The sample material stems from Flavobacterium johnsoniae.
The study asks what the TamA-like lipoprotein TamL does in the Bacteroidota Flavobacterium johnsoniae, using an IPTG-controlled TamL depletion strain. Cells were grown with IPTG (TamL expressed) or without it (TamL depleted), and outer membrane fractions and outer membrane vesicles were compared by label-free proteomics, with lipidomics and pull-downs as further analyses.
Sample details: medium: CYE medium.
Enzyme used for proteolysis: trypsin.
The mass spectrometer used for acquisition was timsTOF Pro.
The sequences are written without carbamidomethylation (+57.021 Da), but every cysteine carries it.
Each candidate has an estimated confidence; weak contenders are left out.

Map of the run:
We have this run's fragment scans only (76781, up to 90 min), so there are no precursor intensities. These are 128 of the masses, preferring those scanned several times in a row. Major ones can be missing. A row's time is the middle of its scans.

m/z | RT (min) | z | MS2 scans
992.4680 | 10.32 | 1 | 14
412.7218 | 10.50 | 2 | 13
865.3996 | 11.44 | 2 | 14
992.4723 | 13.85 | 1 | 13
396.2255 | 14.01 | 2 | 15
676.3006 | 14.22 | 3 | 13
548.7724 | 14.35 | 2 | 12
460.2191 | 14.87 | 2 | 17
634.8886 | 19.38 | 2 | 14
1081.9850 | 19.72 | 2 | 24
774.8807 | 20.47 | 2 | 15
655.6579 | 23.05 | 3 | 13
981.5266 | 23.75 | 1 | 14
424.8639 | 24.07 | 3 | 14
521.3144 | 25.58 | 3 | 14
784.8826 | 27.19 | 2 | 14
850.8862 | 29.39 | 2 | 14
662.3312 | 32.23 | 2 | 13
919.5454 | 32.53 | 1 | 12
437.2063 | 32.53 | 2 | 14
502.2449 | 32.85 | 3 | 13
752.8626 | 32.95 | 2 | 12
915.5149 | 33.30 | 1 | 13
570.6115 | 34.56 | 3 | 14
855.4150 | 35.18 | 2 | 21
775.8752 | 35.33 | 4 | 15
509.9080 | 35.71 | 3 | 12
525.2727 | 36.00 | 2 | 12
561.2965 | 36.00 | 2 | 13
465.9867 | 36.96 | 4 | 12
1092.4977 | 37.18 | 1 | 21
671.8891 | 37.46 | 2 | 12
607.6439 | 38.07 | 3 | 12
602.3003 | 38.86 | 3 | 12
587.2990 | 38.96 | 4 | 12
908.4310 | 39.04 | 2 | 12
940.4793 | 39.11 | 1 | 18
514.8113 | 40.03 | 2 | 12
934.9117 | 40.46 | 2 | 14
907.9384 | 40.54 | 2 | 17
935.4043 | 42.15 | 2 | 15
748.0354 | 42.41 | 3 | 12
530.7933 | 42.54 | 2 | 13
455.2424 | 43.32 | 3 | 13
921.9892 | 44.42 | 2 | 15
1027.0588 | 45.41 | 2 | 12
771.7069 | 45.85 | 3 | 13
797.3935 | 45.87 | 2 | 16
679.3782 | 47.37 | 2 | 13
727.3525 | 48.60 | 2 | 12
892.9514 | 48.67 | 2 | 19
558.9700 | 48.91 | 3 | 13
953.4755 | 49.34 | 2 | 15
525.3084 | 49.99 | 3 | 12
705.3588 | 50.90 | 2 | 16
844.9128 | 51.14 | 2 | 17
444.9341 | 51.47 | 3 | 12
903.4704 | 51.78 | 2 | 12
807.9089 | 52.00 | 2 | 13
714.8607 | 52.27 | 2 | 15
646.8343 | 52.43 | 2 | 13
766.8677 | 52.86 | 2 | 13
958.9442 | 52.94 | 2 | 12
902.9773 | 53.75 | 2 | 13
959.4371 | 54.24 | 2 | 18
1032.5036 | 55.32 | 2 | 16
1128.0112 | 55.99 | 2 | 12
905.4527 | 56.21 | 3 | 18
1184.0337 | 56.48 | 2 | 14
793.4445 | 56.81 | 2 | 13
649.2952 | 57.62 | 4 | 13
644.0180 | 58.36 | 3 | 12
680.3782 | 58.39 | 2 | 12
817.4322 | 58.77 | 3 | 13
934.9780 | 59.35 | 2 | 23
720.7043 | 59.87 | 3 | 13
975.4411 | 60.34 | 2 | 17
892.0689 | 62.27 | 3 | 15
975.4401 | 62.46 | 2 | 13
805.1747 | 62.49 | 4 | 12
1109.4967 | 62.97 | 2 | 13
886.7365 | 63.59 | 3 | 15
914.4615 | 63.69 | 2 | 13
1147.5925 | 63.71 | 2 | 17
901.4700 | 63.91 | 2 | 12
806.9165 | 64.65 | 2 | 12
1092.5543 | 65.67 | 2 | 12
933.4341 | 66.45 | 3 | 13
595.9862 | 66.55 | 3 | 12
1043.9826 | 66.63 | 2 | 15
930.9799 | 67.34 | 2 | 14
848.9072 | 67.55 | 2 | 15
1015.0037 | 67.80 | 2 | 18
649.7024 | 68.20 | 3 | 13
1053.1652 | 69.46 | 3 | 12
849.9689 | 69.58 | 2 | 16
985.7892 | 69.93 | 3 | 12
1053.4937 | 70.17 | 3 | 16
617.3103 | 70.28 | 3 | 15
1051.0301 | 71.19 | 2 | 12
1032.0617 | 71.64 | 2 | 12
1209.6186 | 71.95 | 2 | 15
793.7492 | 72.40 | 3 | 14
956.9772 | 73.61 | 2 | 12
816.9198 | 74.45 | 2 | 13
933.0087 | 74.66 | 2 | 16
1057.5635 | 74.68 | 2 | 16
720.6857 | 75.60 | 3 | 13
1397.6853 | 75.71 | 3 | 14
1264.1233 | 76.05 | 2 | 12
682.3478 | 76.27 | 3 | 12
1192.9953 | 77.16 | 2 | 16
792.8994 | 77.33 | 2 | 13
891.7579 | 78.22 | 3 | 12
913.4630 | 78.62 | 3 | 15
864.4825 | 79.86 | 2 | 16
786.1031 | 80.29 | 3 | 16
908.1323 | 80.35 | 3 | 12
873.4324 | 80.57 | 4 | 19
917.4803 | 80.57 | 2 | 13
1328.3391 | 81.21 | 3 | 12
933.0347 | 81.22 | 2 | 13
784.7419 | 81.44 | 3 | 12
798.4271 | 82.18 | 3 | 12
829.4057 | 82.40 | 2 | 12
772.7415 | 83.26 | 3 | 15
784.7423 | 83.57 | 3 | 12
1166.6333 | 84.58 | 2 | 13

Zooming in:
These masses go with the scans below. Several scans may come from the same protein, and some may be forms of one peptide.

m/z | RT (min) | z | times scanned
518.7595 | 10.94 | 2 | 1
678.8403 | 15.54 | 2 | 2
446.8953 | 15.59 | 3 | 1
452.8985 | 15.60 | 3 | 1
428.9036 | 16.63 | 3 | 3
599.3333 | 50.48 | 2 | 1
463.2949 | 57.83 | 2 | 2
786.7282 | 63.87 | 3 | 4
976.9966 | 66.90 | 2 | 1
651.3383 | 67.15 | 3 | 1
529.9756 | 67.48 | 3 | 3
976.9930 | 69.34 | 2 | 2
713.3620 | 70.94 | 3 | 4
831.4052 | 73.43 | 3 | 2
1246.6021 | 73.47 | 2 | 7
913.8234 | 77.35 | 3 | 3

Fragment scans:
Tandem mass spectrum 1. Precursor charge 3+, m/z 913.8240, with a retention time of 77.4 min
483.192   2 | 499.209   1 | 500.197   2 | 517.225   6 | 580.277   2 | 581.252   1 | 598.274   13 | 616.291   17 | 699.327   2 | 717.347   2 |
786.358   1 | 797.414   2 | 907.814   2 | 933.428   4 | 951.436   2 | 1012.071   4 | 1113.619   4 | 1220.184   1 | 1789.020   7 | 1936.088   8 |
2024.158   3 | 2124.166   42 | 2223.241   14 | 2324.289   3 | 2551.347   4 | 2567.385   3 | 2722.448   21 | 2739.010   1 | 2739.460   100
ID: TAENTVTSFPLVQIAEIKPPVDANGK [90%]
Peaks accounted for: [(797.414, "y8"), (1789.020, "y17"), (1936.088, "y18"), (1012.071, "y19++"), (2124.166, "y20"), (2223.241, "y21"), (2324.289, "y22"), (2567.385, "y24"), (517.225, "b5"), (616.291, "b6"), (717.347, "b7"), (951.436, "b9"), (499.209, "b5-H2O"), (500.197, "b5-NH3"), (598.274, "b6-H2O"), (699.327, "b7-H2O"), (786.358, "b8-H2O"), (933.428, "b9-H2O"), (907.814, "precursor-H2O+++"), (2739.460, "precursor")]

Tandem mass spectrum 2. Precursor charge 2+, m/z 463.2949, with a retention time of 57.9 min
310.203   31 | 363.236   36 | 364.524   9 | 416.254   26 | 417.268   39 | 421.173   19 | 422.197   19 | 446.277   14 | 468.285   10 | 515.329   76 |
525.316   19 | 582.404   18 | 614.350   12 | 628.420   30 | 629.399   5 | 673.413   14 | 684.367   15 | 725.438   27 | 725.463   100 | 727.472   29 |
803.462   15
ID: SIPIVLAGR [99%]
Peaks accounted for: [(416.254, "y4"), (515.329, "y5"), (628.420, "y6"), (725.463, "y7"), (363.236, "y7++")]

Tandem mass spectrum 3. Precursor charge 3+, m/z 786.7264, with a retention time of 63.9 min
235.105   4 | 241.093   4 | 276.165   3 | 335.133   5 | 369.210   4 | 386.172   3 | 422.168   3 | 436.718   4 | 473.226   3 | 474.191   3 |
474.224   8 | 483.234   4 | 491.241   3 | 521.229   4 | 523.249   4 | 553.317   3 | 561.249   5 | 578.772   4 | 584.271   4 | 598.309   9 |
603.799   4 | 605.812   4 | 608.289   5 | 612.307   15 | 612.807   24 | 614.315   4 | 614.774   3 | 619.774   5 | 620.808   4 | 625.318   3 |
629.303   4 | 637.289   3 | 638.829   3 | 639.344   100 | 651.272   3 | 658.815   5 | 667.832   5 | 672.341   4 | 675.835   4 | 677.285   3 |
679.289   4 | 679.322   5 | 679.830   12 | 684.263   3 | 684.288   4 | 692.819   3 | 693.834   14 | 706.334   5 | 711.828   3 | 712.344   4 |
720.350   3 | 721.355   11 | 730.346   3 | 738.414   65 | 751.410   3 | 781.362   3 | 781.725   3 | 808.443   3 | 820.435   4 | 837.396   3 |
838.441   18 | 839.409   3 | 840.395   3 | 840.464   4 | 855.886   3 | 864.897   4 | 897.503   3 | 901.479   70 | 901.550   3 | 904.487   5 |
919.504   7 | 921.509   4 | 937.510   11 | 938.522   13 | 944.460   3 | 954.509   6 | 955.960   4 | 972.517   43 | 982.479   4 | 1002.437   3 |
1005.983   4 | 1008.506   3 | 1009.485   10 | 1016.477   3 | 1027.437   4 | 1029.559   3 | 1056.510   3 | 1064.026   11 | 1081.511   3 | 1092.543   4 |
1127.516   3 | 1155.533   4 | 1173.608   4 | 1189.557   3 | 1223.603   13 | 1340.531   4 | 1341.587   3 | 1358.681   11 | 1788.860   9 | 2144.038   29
ID: TLQASHVTVN[+0.9840]GNYAYVSYITR [95%]
Peaks accounted for: [(276.165, "y2"), (639.344, "y5"), (738.414, "y6"), (901.479, "y7"), (972.517, "y8"), (625.318, "y10++"), (1008.506, "y18++"), (2144.038, "y19"), (838.441, "b8"), (937.510, "b9"), (1223.603, "b12"), (612.307, "b12++"), (693.834, "b13++"), (1092.543, "b20++"), (954.509, "y8-H2O"), (1064.026, "y19-NH3++"), (820.435, "b8-H2O"), (919.504, "b9-H2O"), (603.799, "b12-NH3++"), (720.350, "b14-H2O++"), (1788.860, "b17-H2O"), (335.133, "int. GNY")]

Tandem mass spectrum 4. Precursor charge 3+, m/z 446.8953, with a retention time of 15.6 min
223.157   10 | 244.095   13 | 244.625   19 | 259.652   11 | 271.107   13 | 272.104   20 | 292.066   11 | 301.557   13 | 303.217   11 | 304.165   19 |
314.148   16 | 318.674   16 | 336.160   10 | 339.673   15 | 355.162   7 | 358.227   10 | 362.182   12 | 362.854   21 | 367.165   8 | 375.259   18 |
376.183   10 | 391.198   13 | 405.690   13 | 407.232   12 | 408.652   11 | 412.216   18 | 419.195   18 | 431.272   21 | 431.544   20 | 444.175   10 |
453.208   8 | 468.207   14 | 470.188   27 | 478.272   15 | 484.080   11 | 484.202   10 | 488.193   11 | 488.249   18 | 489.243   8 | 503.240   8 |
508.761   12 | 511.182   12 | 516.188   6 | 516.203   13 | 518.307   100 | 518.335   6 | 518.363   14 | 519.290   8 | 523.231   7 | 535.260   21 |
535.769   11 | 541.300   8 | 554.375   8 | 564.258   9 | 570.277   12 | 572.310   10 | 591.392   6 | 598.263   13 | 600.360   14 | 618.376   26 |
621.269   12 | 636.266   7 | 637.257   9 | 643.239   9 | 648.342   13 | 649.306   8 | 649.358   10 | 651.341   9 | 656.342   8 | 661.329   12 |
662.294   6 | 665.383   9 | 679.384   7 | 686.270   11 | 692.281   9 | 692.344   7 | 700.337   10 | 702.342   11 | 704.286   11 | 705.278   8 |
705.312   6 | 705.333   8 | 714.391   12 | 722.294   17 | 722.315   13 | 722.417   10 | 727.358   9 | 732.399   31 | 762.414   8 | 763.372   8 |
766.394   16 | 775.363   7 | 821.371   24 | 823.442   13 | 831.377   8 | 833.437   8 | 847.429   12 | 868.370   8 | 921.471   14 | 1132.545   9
ID: SFTTS[-18.0106]TDVSGAKR [30%]; or SFTT[-18.0106]STDVSGAKR [20%]; or SFTTST[-18.0106]DVSGAKR [15%]; or SFTTSTD[-18.0106]VSGAKR [10%]; or none of these [25%]
The doubt is over which residue is modified.
Fragments explained for the first candidate: [(303.217, "y2"), (431.272, "y4"), (518.307, "y5"), (259.652, "y5++"), (732.399, "y7"), (833.437, "y8"), (336.160, "b3"), (722.294, "b7"), (821.371, "b8"), (714.391, "y7-H2O"), (419.195, "b4-H2O"), (704.286, "b7-H2O")]

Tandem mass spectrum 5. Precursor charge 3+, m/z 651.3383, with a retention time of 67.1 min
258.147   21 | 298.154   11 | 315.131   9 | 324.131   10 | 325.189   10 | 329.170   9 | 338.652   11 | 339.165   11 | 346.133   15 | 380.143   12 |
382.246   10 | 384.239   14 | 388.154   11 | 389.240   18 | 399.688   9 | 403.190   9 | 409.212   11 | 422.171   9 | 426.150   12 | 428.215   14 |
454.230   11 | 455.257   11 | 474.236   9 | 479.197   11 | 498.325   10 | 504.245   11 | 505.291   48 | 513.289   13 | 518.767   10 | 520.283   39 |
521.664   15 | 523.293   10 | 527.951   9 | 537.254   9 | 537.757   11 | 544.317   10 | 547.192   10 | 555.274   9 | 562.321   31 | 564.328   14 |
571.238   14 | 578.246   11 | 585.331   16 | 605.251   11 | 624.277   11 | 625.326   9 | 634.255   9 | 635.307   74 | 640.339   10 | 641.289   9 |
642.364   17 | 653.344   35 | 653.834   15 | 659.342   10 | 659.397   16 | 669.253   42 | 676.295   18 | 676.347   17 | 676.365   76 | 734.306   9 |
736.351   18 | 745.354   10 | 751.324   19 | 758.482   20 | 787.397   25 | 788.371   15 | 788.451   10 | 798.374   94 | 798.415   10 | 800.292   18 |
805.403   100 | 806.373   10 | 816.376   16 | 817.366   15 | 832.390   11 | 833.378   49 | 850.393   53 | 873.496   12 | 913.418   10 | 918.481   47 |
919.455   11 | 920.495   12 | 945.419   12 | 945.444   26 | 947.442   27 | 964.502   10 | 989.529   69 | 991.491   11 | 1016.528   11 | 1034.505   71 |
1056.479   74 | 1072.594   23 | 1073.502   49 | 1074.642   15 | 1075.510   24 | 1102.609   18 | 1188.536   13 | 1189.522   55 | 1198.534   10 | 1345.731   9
ID: LDYTNSGVIAIENGSLTGK [99%]
Peaks accounted for: [(505.291, "y5"), (562.321, "y6"), (676.365, "y7"), (805.403, "y8"), (918.481, "y9"), (989.529, "y10"), (1102.609, "y11"), (1345.731, "y14"), (751.324, "b7"), (850.393, "b8"), (1034.505, "b10"), (544.317, "y6-H2O"), (659.342, "y7-NH3"), (787.397, "y8-H2O"), (788.371, "y8-NH3"), (676.295, "b6-H2O"), (734.306, "b7-NH3"), (832.390, "b8-H2O"), (833.378, "b8-NH3"), (380.143, "int. DYT"), (428.215, "int. AIEN")]
Probably co-isolated: IDQFYDMIEK [z=2] - y3 389.240, b4 504.245, y4 520.283, y5 635.307, y6 798.374, y8 1073.502

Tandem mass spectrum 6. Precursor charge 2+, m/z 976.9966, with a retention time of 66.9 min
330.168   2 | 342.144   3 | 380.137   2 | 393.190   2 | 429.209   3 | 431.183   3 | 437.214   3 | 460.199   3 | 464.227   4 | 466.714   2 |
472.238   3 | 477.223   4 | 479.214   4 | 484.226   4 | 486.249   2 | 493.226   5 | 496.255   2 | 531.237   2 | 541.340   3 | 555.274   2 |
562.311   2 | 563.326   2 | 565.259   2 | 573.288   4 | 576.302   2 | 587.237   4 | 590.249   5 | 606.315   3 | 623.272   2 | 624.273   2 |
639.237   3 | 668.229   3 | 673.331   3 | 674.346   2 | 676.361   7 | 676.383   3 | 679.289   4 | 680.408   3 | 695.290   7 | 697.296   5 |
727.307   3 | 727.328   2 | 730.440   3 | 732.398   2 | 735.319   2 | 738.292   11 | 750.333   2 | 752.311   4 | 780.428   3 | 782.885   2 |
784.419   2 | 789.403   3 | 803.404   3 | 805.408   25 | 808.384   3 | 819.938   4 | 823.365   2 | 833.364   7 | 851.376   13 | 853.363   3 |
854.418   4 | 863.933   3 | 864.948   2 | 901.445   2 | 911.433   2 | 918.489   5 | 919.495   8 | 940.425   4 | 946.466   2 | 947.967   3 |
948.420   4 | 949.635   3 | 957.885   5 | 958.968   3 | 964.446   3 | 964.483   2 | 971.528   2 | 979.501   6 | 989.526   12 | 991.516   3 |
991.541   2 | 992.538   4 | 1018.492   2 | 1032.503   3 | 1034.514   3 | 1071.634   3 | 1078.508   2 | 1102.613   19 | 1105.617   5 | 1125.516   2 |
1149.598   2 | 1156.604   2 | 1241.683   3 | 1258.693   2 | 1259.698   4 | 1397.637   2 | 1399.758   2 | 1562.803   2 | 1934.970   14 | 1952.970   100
Relative to scan 5, the neutral mass is about 0.99 Da heavier. Recurring here: scan 5's y6, y7, y8, y9, y10 and y11. Moved by the same mass: scan 5's b7 to 752.311, b8 to 851.376.
ID: LDYTN[+0.9840]SGVIAIENGSLTGK [95%]
Peaks accounted for: [(562.311, "y6"), (676.361, "y7"), (805.408, "y8"), (918.489, "y9"), (989.526, "y10"), (1102.613, "y11"), (1258.693, "y13"), (493.226, "b4"), (695.290, "b6"), (752.311, "b7"), (851.376, "b8"), (964.446, "b9"), (901.445, "y9-NH3"), (971.528, "y10-H2O"), (1241.683, "y13-NH3"), (854.418, "y17-NH3++"), (911.433, "y18-H2O++"), (590.249, "b5-H2O"), (833.364, "b8-H2O"), (946.466, "b9-H2O"), (1018.492, "b10-NH3"), (1952.970, "precursor"), (1259.698, "y13 M+1")]

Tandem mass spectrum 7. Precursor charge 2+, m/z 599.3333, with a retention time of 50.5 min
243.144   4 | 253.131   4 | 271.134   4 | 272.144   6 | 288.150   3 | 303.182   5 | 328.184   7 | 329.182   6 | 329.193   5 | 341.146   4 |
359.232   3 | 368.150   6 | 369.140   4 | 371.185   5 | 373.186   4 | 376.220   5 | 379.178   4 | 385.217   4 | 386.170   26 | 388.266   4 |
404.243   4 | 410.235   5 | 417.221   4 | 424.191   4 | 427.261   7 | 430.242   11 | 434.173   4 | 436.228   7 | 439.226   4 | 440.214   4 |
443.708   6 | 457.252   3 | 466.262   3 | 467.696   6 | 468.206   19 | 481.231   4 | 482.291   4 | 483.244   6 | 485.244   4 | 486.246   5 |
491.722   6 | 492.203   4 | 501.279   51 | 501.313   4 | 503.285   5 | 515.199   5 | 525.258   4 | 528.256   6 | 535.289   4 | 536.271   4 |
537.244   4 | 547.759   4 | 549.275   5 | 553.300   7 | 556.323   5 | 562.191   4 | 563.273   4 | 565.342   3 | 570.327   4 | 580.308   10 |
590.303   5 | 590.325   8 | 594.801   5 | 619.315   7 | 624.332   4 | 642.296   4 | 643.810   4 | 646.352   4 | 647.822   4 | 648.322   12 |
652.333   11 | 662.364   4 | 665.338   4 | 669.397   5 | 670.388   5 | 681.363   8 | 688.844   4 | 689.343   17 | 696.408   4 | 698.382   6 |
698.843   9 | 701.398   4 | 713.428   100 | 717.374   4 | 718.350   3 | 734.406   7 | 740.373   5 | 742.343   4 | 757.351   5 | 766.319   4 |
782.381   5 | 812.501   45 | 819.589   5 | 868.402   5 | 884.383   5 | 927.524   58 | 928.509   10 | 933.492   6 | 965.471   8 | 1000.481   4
ID: NGVDVLVATPGR [99%]
Peaks accounted for: [(329.193, "y3"), (430.242, "y4"), (501.279, "y5"), (713.428, "y7"), (812.501, "y8"), (927.524, "y9"), (386.170, "b4"), (485.244, "b5"), (696.408, "y7-NH3"), (253.131, "b3-H2O"), (368.150, "b4-H2O"), (369.140, "b4-NH3"), (468.206, "b5-NH3"), (580.308, "b6-H2O"), (243.144, "a3"), (590.325, "precursor-H2O++")]

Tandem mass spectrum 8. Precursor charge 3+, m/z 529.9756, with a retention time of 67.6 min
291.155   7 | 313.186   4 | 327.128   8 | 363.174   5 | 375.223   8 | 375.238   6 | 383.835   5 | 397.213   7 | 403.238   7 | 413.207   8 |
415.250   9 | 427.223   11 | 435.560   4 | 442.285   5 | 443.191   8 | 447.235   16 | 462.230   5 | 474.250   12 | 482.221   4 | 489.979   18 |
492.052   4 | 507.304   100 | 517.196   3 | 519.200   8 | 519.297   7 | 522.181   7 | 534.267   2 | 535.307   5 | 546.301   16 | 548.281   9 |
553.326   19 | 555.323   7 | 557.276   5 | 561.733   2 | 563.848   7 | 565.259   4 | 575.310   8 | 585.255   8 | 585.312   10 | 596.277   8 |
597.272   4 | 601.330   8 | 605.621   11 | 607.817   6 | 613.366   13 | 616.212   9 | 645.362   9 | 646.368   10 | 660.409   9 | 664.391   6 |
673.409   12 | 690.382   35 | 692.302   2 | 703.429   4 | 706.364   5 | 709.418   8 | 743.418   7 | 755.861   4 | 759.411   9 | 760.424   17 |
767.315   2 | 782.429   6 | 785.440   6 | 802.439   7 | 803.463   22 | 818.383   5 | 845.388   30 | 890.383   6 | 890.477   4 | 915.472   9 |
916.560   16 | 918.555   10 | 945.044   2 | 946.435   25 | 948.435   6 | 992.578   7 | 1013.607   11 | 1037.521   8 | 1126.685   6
ID: TAAFAIPIIHQLHR [90%]
Peaks accounted for: [(553.326, "y4"), (690.382, "y5"), (803.463, "y6"), (916.560, "y7"), (1013.607, "y8"), (507.304, "y8++"), (1126.685, "y9"), (563.848, "y9++"), (462.230, "b5"), (575.310, "b6"), (535.307, "y4-H2O"), (555.323, "y9-NH3++"), (664.391, "y11-NH3++"), (403.238, "int. AFAI")]

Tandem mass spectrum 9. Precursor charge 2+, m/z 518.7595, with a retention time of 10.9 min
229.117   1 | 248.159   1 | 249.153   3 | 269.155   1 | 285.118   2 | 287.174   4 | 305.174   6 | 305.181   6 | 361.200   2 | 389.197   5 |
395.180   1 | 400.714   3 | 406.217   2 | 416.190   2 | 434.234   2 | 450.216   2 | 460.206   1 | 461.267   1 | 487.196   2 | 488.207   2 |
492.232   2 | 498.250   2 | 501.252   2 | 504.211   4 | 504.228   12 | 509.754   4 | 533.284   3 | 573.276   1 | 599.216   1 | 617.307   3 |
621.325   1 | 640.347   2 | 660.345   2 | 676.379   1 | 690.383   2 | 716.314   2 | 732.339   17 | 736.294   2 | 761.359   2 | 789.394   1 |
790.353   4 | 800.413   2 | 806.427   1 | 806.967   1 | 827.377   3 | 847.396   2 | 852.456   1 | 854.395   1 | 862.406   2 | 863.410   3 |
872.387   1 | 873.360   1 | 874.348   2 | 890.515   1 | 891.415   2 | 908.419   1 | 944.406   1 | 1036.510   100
ID: RTMDIDGTK [99%]
Peaks accounted for: [(248.159, "y2"), (305.181, "y3"), (533.284, "y5"), (389.197, "b3"), (504.228, "b4"), (617.307, "b5"), (732.339, "b6"), (395.180, "b7++"), (287.174, "y3-H2O"), (761.359, "y7-H2O"), (862.406, "y8-H2O"), (487.196, "b4-NH3"), (872.387, "b8-H2O"), (873.360, "b8-NH3"), (361.200, "a3"), (509.754, "precursor-H2O++"), (1036.510, "precursor")]

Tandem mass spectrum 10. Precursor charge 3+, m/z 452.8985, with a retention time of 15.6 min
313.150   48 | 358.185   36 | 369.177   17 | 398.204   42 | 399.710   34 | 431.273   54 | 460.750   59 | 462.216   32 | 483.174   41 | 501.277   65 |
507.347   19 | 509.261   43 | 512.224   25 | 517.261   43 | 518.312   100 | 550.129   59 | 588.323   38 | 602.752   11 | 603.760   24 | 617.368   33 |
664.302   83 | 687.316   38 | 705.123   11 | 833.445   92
ID: SFTTSTDVSGAKR [90%]
Peaks accounted for: [(431.273, "y4"), (518.312, "y5"), (617.368, "y6"), (833.445, "y8"), (460.750, "y9++"), (501.277, "y5-NH3"), (358.185, "y7-NH3++")]

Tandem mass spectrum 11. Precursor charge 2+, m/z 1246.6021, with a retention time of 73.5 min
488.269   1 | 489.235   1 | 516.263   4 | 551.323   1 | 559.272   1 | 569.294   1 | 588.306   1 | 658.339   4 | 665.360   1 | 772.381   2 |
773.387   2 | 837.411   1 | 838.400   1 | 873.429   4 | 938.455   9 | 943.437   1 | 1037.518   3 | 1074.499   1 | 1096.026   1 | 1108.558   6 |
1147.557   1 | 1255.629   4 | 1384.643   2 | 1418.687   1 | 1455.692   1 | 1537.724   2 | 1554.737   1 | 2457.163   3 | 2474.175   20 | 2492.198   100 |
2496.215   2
ID: VTTDVAANTSNYFAVTGDNGSLFK [99%]
Peaks accounted for: [(551.323, "y5"), (665.360, "y6"), (837.411, "y8"), (938.455, "y9"), (1037.518, "y10"), (1108.558, "y11"), (1255.629, "y12"), (1418.687, "y13"), (1096.026, "y21++"), (516.263, "b5"), (658.339, "b7"), (772.381, "b8"), (873.429, "b9"), (1074.499, "b11"), (1384.643, "b13"), (1455.692, "b14"), (1554.737, "b15"), (569.294, "b6-H2O"), (943.437, "b10-NH3"), (1537.724, "b15-NH3"), (488.269, "a5"), (2492.198, "precursor")]

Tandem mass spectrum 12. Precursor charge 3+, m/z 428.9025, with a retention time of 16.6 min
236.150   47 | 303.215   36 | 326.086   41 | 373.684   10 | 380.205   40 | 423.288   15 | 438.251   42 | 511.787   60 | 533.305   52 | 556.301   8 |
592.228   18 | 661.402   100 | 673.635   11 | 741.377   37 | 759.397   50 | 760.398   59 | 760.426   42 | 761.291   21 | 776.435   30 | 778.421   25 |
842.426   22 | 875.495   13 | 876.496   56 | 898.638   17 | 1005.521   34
ID: VYFVDKTEKR [99%]
Peaks accounted for: [(303.215, "y2"), (533.305, "y4"), (661.402, "y5"), (776.435, "y6"), (875.495, "y7"), (438.251, "y7++"), (511.787, "y8++"), (759.397, "y6-NH3"), (380.205, "y6-NH3++")]

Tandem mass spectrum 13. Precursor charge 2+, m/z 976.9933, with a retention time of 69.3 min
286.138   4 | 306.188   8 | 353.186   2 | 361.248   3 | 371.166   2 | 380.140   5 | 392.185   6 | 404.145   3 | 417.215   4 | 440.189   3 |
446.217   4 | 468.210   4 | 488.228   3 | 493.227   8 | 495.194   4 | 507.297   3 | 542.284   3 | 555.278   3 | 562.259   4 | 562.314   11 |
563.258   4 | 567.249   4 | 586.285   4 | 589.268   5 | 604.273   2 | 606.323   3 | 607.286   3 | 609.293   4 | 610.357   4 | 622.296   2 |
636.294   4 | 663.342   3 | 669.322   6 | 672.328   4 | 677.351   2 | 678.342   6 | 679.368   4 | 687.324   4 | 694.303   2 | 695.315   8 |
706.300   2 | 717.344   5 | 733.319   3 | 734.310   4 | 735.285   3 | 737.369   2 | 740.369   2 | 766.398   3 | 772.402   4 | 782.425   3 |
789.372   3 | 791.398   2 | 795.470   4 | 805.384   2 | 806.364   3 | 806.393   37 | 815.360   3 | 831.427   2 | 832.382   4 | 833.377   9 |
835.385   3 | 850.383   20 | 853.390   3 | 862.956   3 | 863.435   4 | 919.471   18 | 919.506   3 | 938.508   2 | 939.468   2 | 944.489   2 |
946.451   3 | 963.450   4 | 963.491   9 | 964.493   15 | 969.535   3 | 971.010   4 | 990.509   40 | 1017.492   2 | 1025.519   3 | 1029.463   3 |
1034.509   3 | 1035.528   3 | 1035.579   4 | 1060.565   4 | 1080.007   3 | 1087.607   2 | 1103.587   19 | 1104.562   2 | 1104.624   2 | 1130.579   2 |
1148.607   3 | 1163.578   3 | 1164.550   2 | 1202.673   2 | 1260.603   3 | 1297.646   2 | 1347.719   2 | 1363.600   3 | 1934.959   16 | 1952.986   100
Relative to scan 5, this peptide measures about 0.98 Da heavier. Recurring here: that scan's b8, b10 and y6. Moved by the same mass: scan 5's y7 to 677.351, y8 to 806.393, y9 to 919.471, y10 to 990.509, y11 to 1103.587.
ID: LDYTNSGVIAIEN[+0.9840]GSLTGK [95%]
Peaks accounted for: [(562.314, "y6"), (677.351, "y7"), (806.393, "y8"), (919.471, "y9"), (990.509, "y10"), (1103.587, "y11"), (1202.673, "y12"), (862.956, "y17++"), (392.185, "b3"), (493.227, "b4"), (694.303, "b6"), (850.383, "b8"), (963.491, "b9"), (1034.509, "b10"), (789.372, "y8-NH3"), (772.402, "y16-H2O++"), (589.268, "b5-H2O"), (733.319, "b7-H2O"), (734.310, "b7-NH3"), (832.382, "b8-H2O"), (833.377, "b8-NH3"), (946.451, "b9-NH3"), (1017.492, "b10-NH3"), (1130.579, "b11-NH3"), (1952.986, "precursor")]

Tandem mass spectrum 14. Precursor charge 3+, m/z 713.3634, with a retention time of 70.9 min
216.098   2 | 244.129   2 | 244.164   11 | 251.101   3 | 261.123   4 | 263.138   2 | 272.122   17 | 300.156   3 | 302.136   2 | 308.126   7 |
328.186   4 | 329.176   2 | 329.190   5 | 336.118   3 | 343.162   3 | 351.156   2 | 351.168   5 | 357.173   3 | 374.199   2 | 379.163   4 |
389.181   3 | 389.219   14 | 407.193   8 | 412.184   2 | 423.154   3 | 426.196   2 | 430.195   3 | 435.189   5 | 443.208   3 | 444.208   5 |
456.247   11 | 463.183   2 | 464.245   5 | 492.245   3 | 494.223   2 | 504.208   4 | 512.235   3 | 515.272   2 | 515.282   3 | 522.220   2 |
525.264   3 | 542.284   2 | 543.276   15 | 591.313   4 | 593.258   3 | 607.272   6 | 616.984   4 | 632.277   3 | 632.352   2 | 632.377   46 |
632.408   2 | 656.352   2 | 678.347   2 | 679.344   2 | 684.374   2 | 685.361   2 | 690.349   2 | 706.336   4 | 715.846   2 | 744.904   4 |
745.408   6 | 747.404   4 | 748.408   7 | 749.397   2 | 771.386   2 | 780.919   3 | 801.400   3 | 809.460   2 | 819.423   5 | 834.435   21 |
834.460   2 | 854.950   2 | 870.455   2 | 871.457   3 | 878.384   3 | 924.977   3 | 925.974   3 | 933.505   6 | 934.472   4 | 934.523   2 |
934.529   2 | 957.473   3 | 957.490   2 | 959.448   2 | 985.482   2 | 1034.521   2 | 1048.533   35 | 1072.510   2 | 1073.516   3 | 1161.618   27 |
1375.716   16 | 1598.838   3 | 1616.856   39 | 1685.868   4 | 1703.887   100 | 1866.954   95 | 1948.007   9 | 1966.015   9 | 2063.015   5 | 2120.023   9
ID: GDVYSGAIDVIDVSDPYKPK [99%]
Peaks accounted for: [(244.164, "y2"), (632.377, "y5"), (747.404, "y6"), (834.435, "y7"), (933.505, "y8"), (1048.533, "y9"), (1161.618, "y10"), (1375.716, "y12"), (744.904, "y13++"), (1616.856, "y15"), (1703.887, "y16"), (1866.954, "y17"), (1966.015, "y18"), (272.122, "b3"), (435.189, "b4"), (522.220, "b5"), (878.384, "b9"), (1598.838, "y15-H2O"), (1685.868, "y16-H2O"), (924.977, "y17-H2O++"), (1948.007, "y18-H2O"), (2063.015, "y19-H2O"), (504.208, "b5-H2O"), (959.448, "b10-H2O"), (244.129, "a3"), (407.193, "a4"), (494.223, "a5"), (216.098, "int. SGA"), (251.101, "int. YS"), (261.123, "int. PY"), (263.138, "int. VY"), (300.156, "int. AID"), (302.136, "int. DVS"), (308.126, "int. YSG"), (328.186, "int. IDV"), (379.163, "int. YSGA"), (389.219, "int. PYK"), (463.183, "int. SDPY"), (745.408, "y13++ M+1")]

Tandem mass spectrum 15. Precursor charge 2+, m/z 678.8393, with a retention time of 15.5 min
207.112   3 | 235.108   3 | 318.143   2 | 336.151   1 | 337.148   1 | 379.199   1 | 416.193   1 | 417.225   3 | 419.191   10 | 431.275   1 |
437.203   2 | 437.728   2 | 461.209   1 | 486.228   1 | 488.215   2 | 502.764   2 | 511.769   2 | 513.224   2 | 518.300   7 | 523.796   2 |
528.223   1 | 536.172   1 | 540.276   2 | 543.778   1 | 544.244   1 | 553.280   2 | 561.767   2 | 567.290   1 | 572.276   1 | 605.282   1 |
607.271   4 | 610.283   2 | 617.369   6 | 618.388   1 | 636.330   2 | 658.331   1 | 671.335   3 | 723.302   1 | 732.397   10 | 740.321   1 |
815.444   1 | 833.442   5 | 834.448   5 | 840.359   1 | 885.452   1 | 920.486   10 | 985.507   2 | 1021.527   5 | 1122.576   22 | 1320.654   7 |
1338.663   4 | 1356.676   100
The same neutral mass as scan 10, at another charge and at about the same time. Recurring here: that scan's y4, y5, y6 and y8.
ID: SFTTSTDVSGAKR [99%]
Peaks accounted for: [(431.275, "y4"), (518.300, "y5"), (617.369, "y6"), (732.397, "y7"), (833.442, "y8"), (417.225, "y8++"), (920.486, "y9"), (1021.527, "y10"), (1122.576, "y11"), (235.108, "b2"), (336.151, "b3"), (437.203, "b4"), (740.321, "b7"), (815.444, "y8-H2O"), (502.764, "y10-NH3++"), (553.280, "y11-NH3++"), (318.143, "b3-H2O"), (419.191, "b4-H2O"), (607.271, "b6-H2O"), (207.112, "a2"), (1356.676, "precursor"), (834.448, "y8 M+1")]

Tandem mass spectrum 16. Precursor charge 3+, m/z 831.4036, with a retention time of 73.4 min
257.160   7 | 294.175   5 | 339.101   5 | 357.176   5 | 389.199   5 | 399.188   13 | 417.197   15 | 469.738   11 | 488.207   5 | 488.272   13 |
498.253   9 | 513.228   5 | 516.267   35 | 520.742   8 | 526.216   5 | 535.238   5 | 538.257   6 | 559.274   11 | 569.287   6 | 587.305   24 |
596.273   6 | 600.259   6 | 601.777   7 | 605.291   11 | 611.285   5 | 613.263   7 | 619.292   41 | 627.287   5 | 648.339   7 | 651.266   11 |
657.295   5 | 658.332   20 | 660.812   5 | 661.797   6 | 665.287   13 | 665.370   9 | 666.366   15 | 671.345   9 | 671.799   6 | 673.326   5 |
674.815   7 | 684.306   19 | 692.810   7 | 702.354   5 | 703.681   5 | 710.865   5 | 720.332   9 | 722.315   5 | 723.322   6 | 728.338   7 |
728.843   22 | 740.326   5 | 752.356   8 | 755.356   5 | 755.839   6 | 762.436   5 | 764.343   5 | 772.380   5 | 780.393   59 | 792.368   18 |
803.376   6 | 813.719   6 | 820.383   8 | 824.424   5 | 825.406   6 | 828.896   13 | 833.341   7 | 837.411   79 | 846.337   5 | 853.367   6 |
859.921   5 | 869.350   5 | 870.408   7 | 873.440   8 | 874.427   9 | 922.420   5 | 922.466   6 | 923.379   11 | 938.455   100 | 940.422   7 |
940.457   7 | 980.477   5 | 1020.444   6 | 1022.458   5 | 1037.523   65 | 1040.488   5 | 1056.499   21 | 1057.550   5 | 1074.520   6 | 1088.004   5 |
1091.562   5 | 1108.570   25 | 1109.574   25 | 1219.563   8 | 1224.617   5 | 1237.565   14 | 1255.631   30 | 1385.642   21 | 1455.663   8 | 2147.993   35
The same neutral mass as scan 11, in a different charge state and at about the same time. Shared peaks include that scan's b11, b14, y6, y8, y9, y10, y11 and y12.
ID: VTTDVAANTSNYFAVTGDNGSLFK [99%]
Peaks accounted for: [(294.175, "y2"), (665.370, "y6"), (780.393, "y7"), (837.411, "y8"), (938.455, "y9"), (469.738, "y9++"), (1037.523, "y10"), (1108.570, "y11"), (1255.631, "y12"), (417.197, "b4"), (516.267, "b5"), (587.305, "b6"), (658.332, "b7"), (772.380, "b8"), (873.440, "b9"), (1074.520, "b11"), (1237.565, "b12"), (1455.663, "b14"), (648.339, "y6-NH3"), (820.383, "y8-NH3"), (980.477, "y19-NH3++"), (399.188, "b4-H2O"), (498.253, "b5-H2O"), (569.287, "b6-H2O"), (755.356, "b8-NH3"), (1056.499, "b11-H2O"), (1219.563, "b12-H2O"), (488.272, "a5"), (825.406, "precursor-H2O+++"), (357.176, "int. DVAA"), (1109.574, "y11 M+1")]

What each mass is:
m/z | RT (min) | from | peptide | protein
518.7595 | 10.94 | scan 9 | RTMDIDGTK | LVIVD repeat protein (A5FFN4)
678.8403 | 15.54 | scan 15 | SFTTSTDVSGAKR | LVIVD repeat protein (A5FFN4)
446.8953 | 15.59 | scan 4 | SFTTS[-18.0106]TDVSGAKR (only a guess) | LVIVD repeat protein (A5FFN4), if the peptide is right
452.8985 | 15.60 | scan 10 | SFTTSTDVSGAKR | LVIVD repeat protein (A5FFN4)
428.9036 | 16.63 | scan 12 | VYFVDKTEKR | DEAD-box ATP-dependent RNA helicase RhpA (A5FB52)
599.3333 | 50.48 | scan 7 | NGVDVLVATPGR | DEAD-box ATP-dependent RNA helicase RhpA (A5FB52)
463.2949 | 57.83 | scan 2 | SIPIVLAGR | DEAD-box ATP-dependent RNA helicase RhpA (A5FB52)
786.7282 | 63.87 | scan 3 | TLQASHVTVN[+0.9840]GNYAYVSYITR | LVIVD repeat protein (A5FFN4)
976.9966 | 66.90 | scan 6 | LDYTN[+0.9840]SGVIAIENGSLTGK | LVIVD repeat protein (A5FFN4)
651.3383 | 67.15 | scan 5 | LDYTNSGVIAIENGSLTGK | LVIVD repeat protein (A5FFN4)
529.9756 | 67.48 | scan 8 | TAAFAIPIIHQLHR | DEAD-box ATP-dependent RNA helicase RhpA (A5FB52)
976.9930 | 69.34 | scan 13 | LDYTNSGVIAIEN[+0.9840]GSLTGK | LVIVD repeat protein (A5FFN4)
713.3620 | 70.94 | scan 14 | GDVYSGAIDVIDVSDPYKPK | LVIVD repeat protein (A5FFN4)
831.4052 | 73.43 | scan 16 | VTTDVAANTSNYFAVTGDNGSLFK | LVIVD repeat protein (A5FFN4)
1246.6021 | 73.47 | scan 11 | VTTDVAANTSNYFAVTGDNGSLFK | LVIVD repeat protein (A5FFN4)
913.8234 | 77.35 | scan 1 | TAENTVTSFPLVQIAEIKPPVDANGK | LVIVD repeat protein (A5FFN4)

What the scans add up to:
- Scans 1, 3, 5, 6, 9, 10, 11, 13, 14, 15 and 16: 7 peptides of LVIVD repeat protein (Fjoh_2960, A5FFN4). These scans cover residues 47-132, 198-221 and 270-290 of its 540 residues. Scan 4 may belong here too.
- Scans 2, 7, 8 and 12: 4 peptides of DEAD-box ATP-dependent RNA helicase RhpA (Fjoh_4573, A5FB52). These scans cover residues 31-39, 52-65, 124-135 and 224-233 of its 415 residues.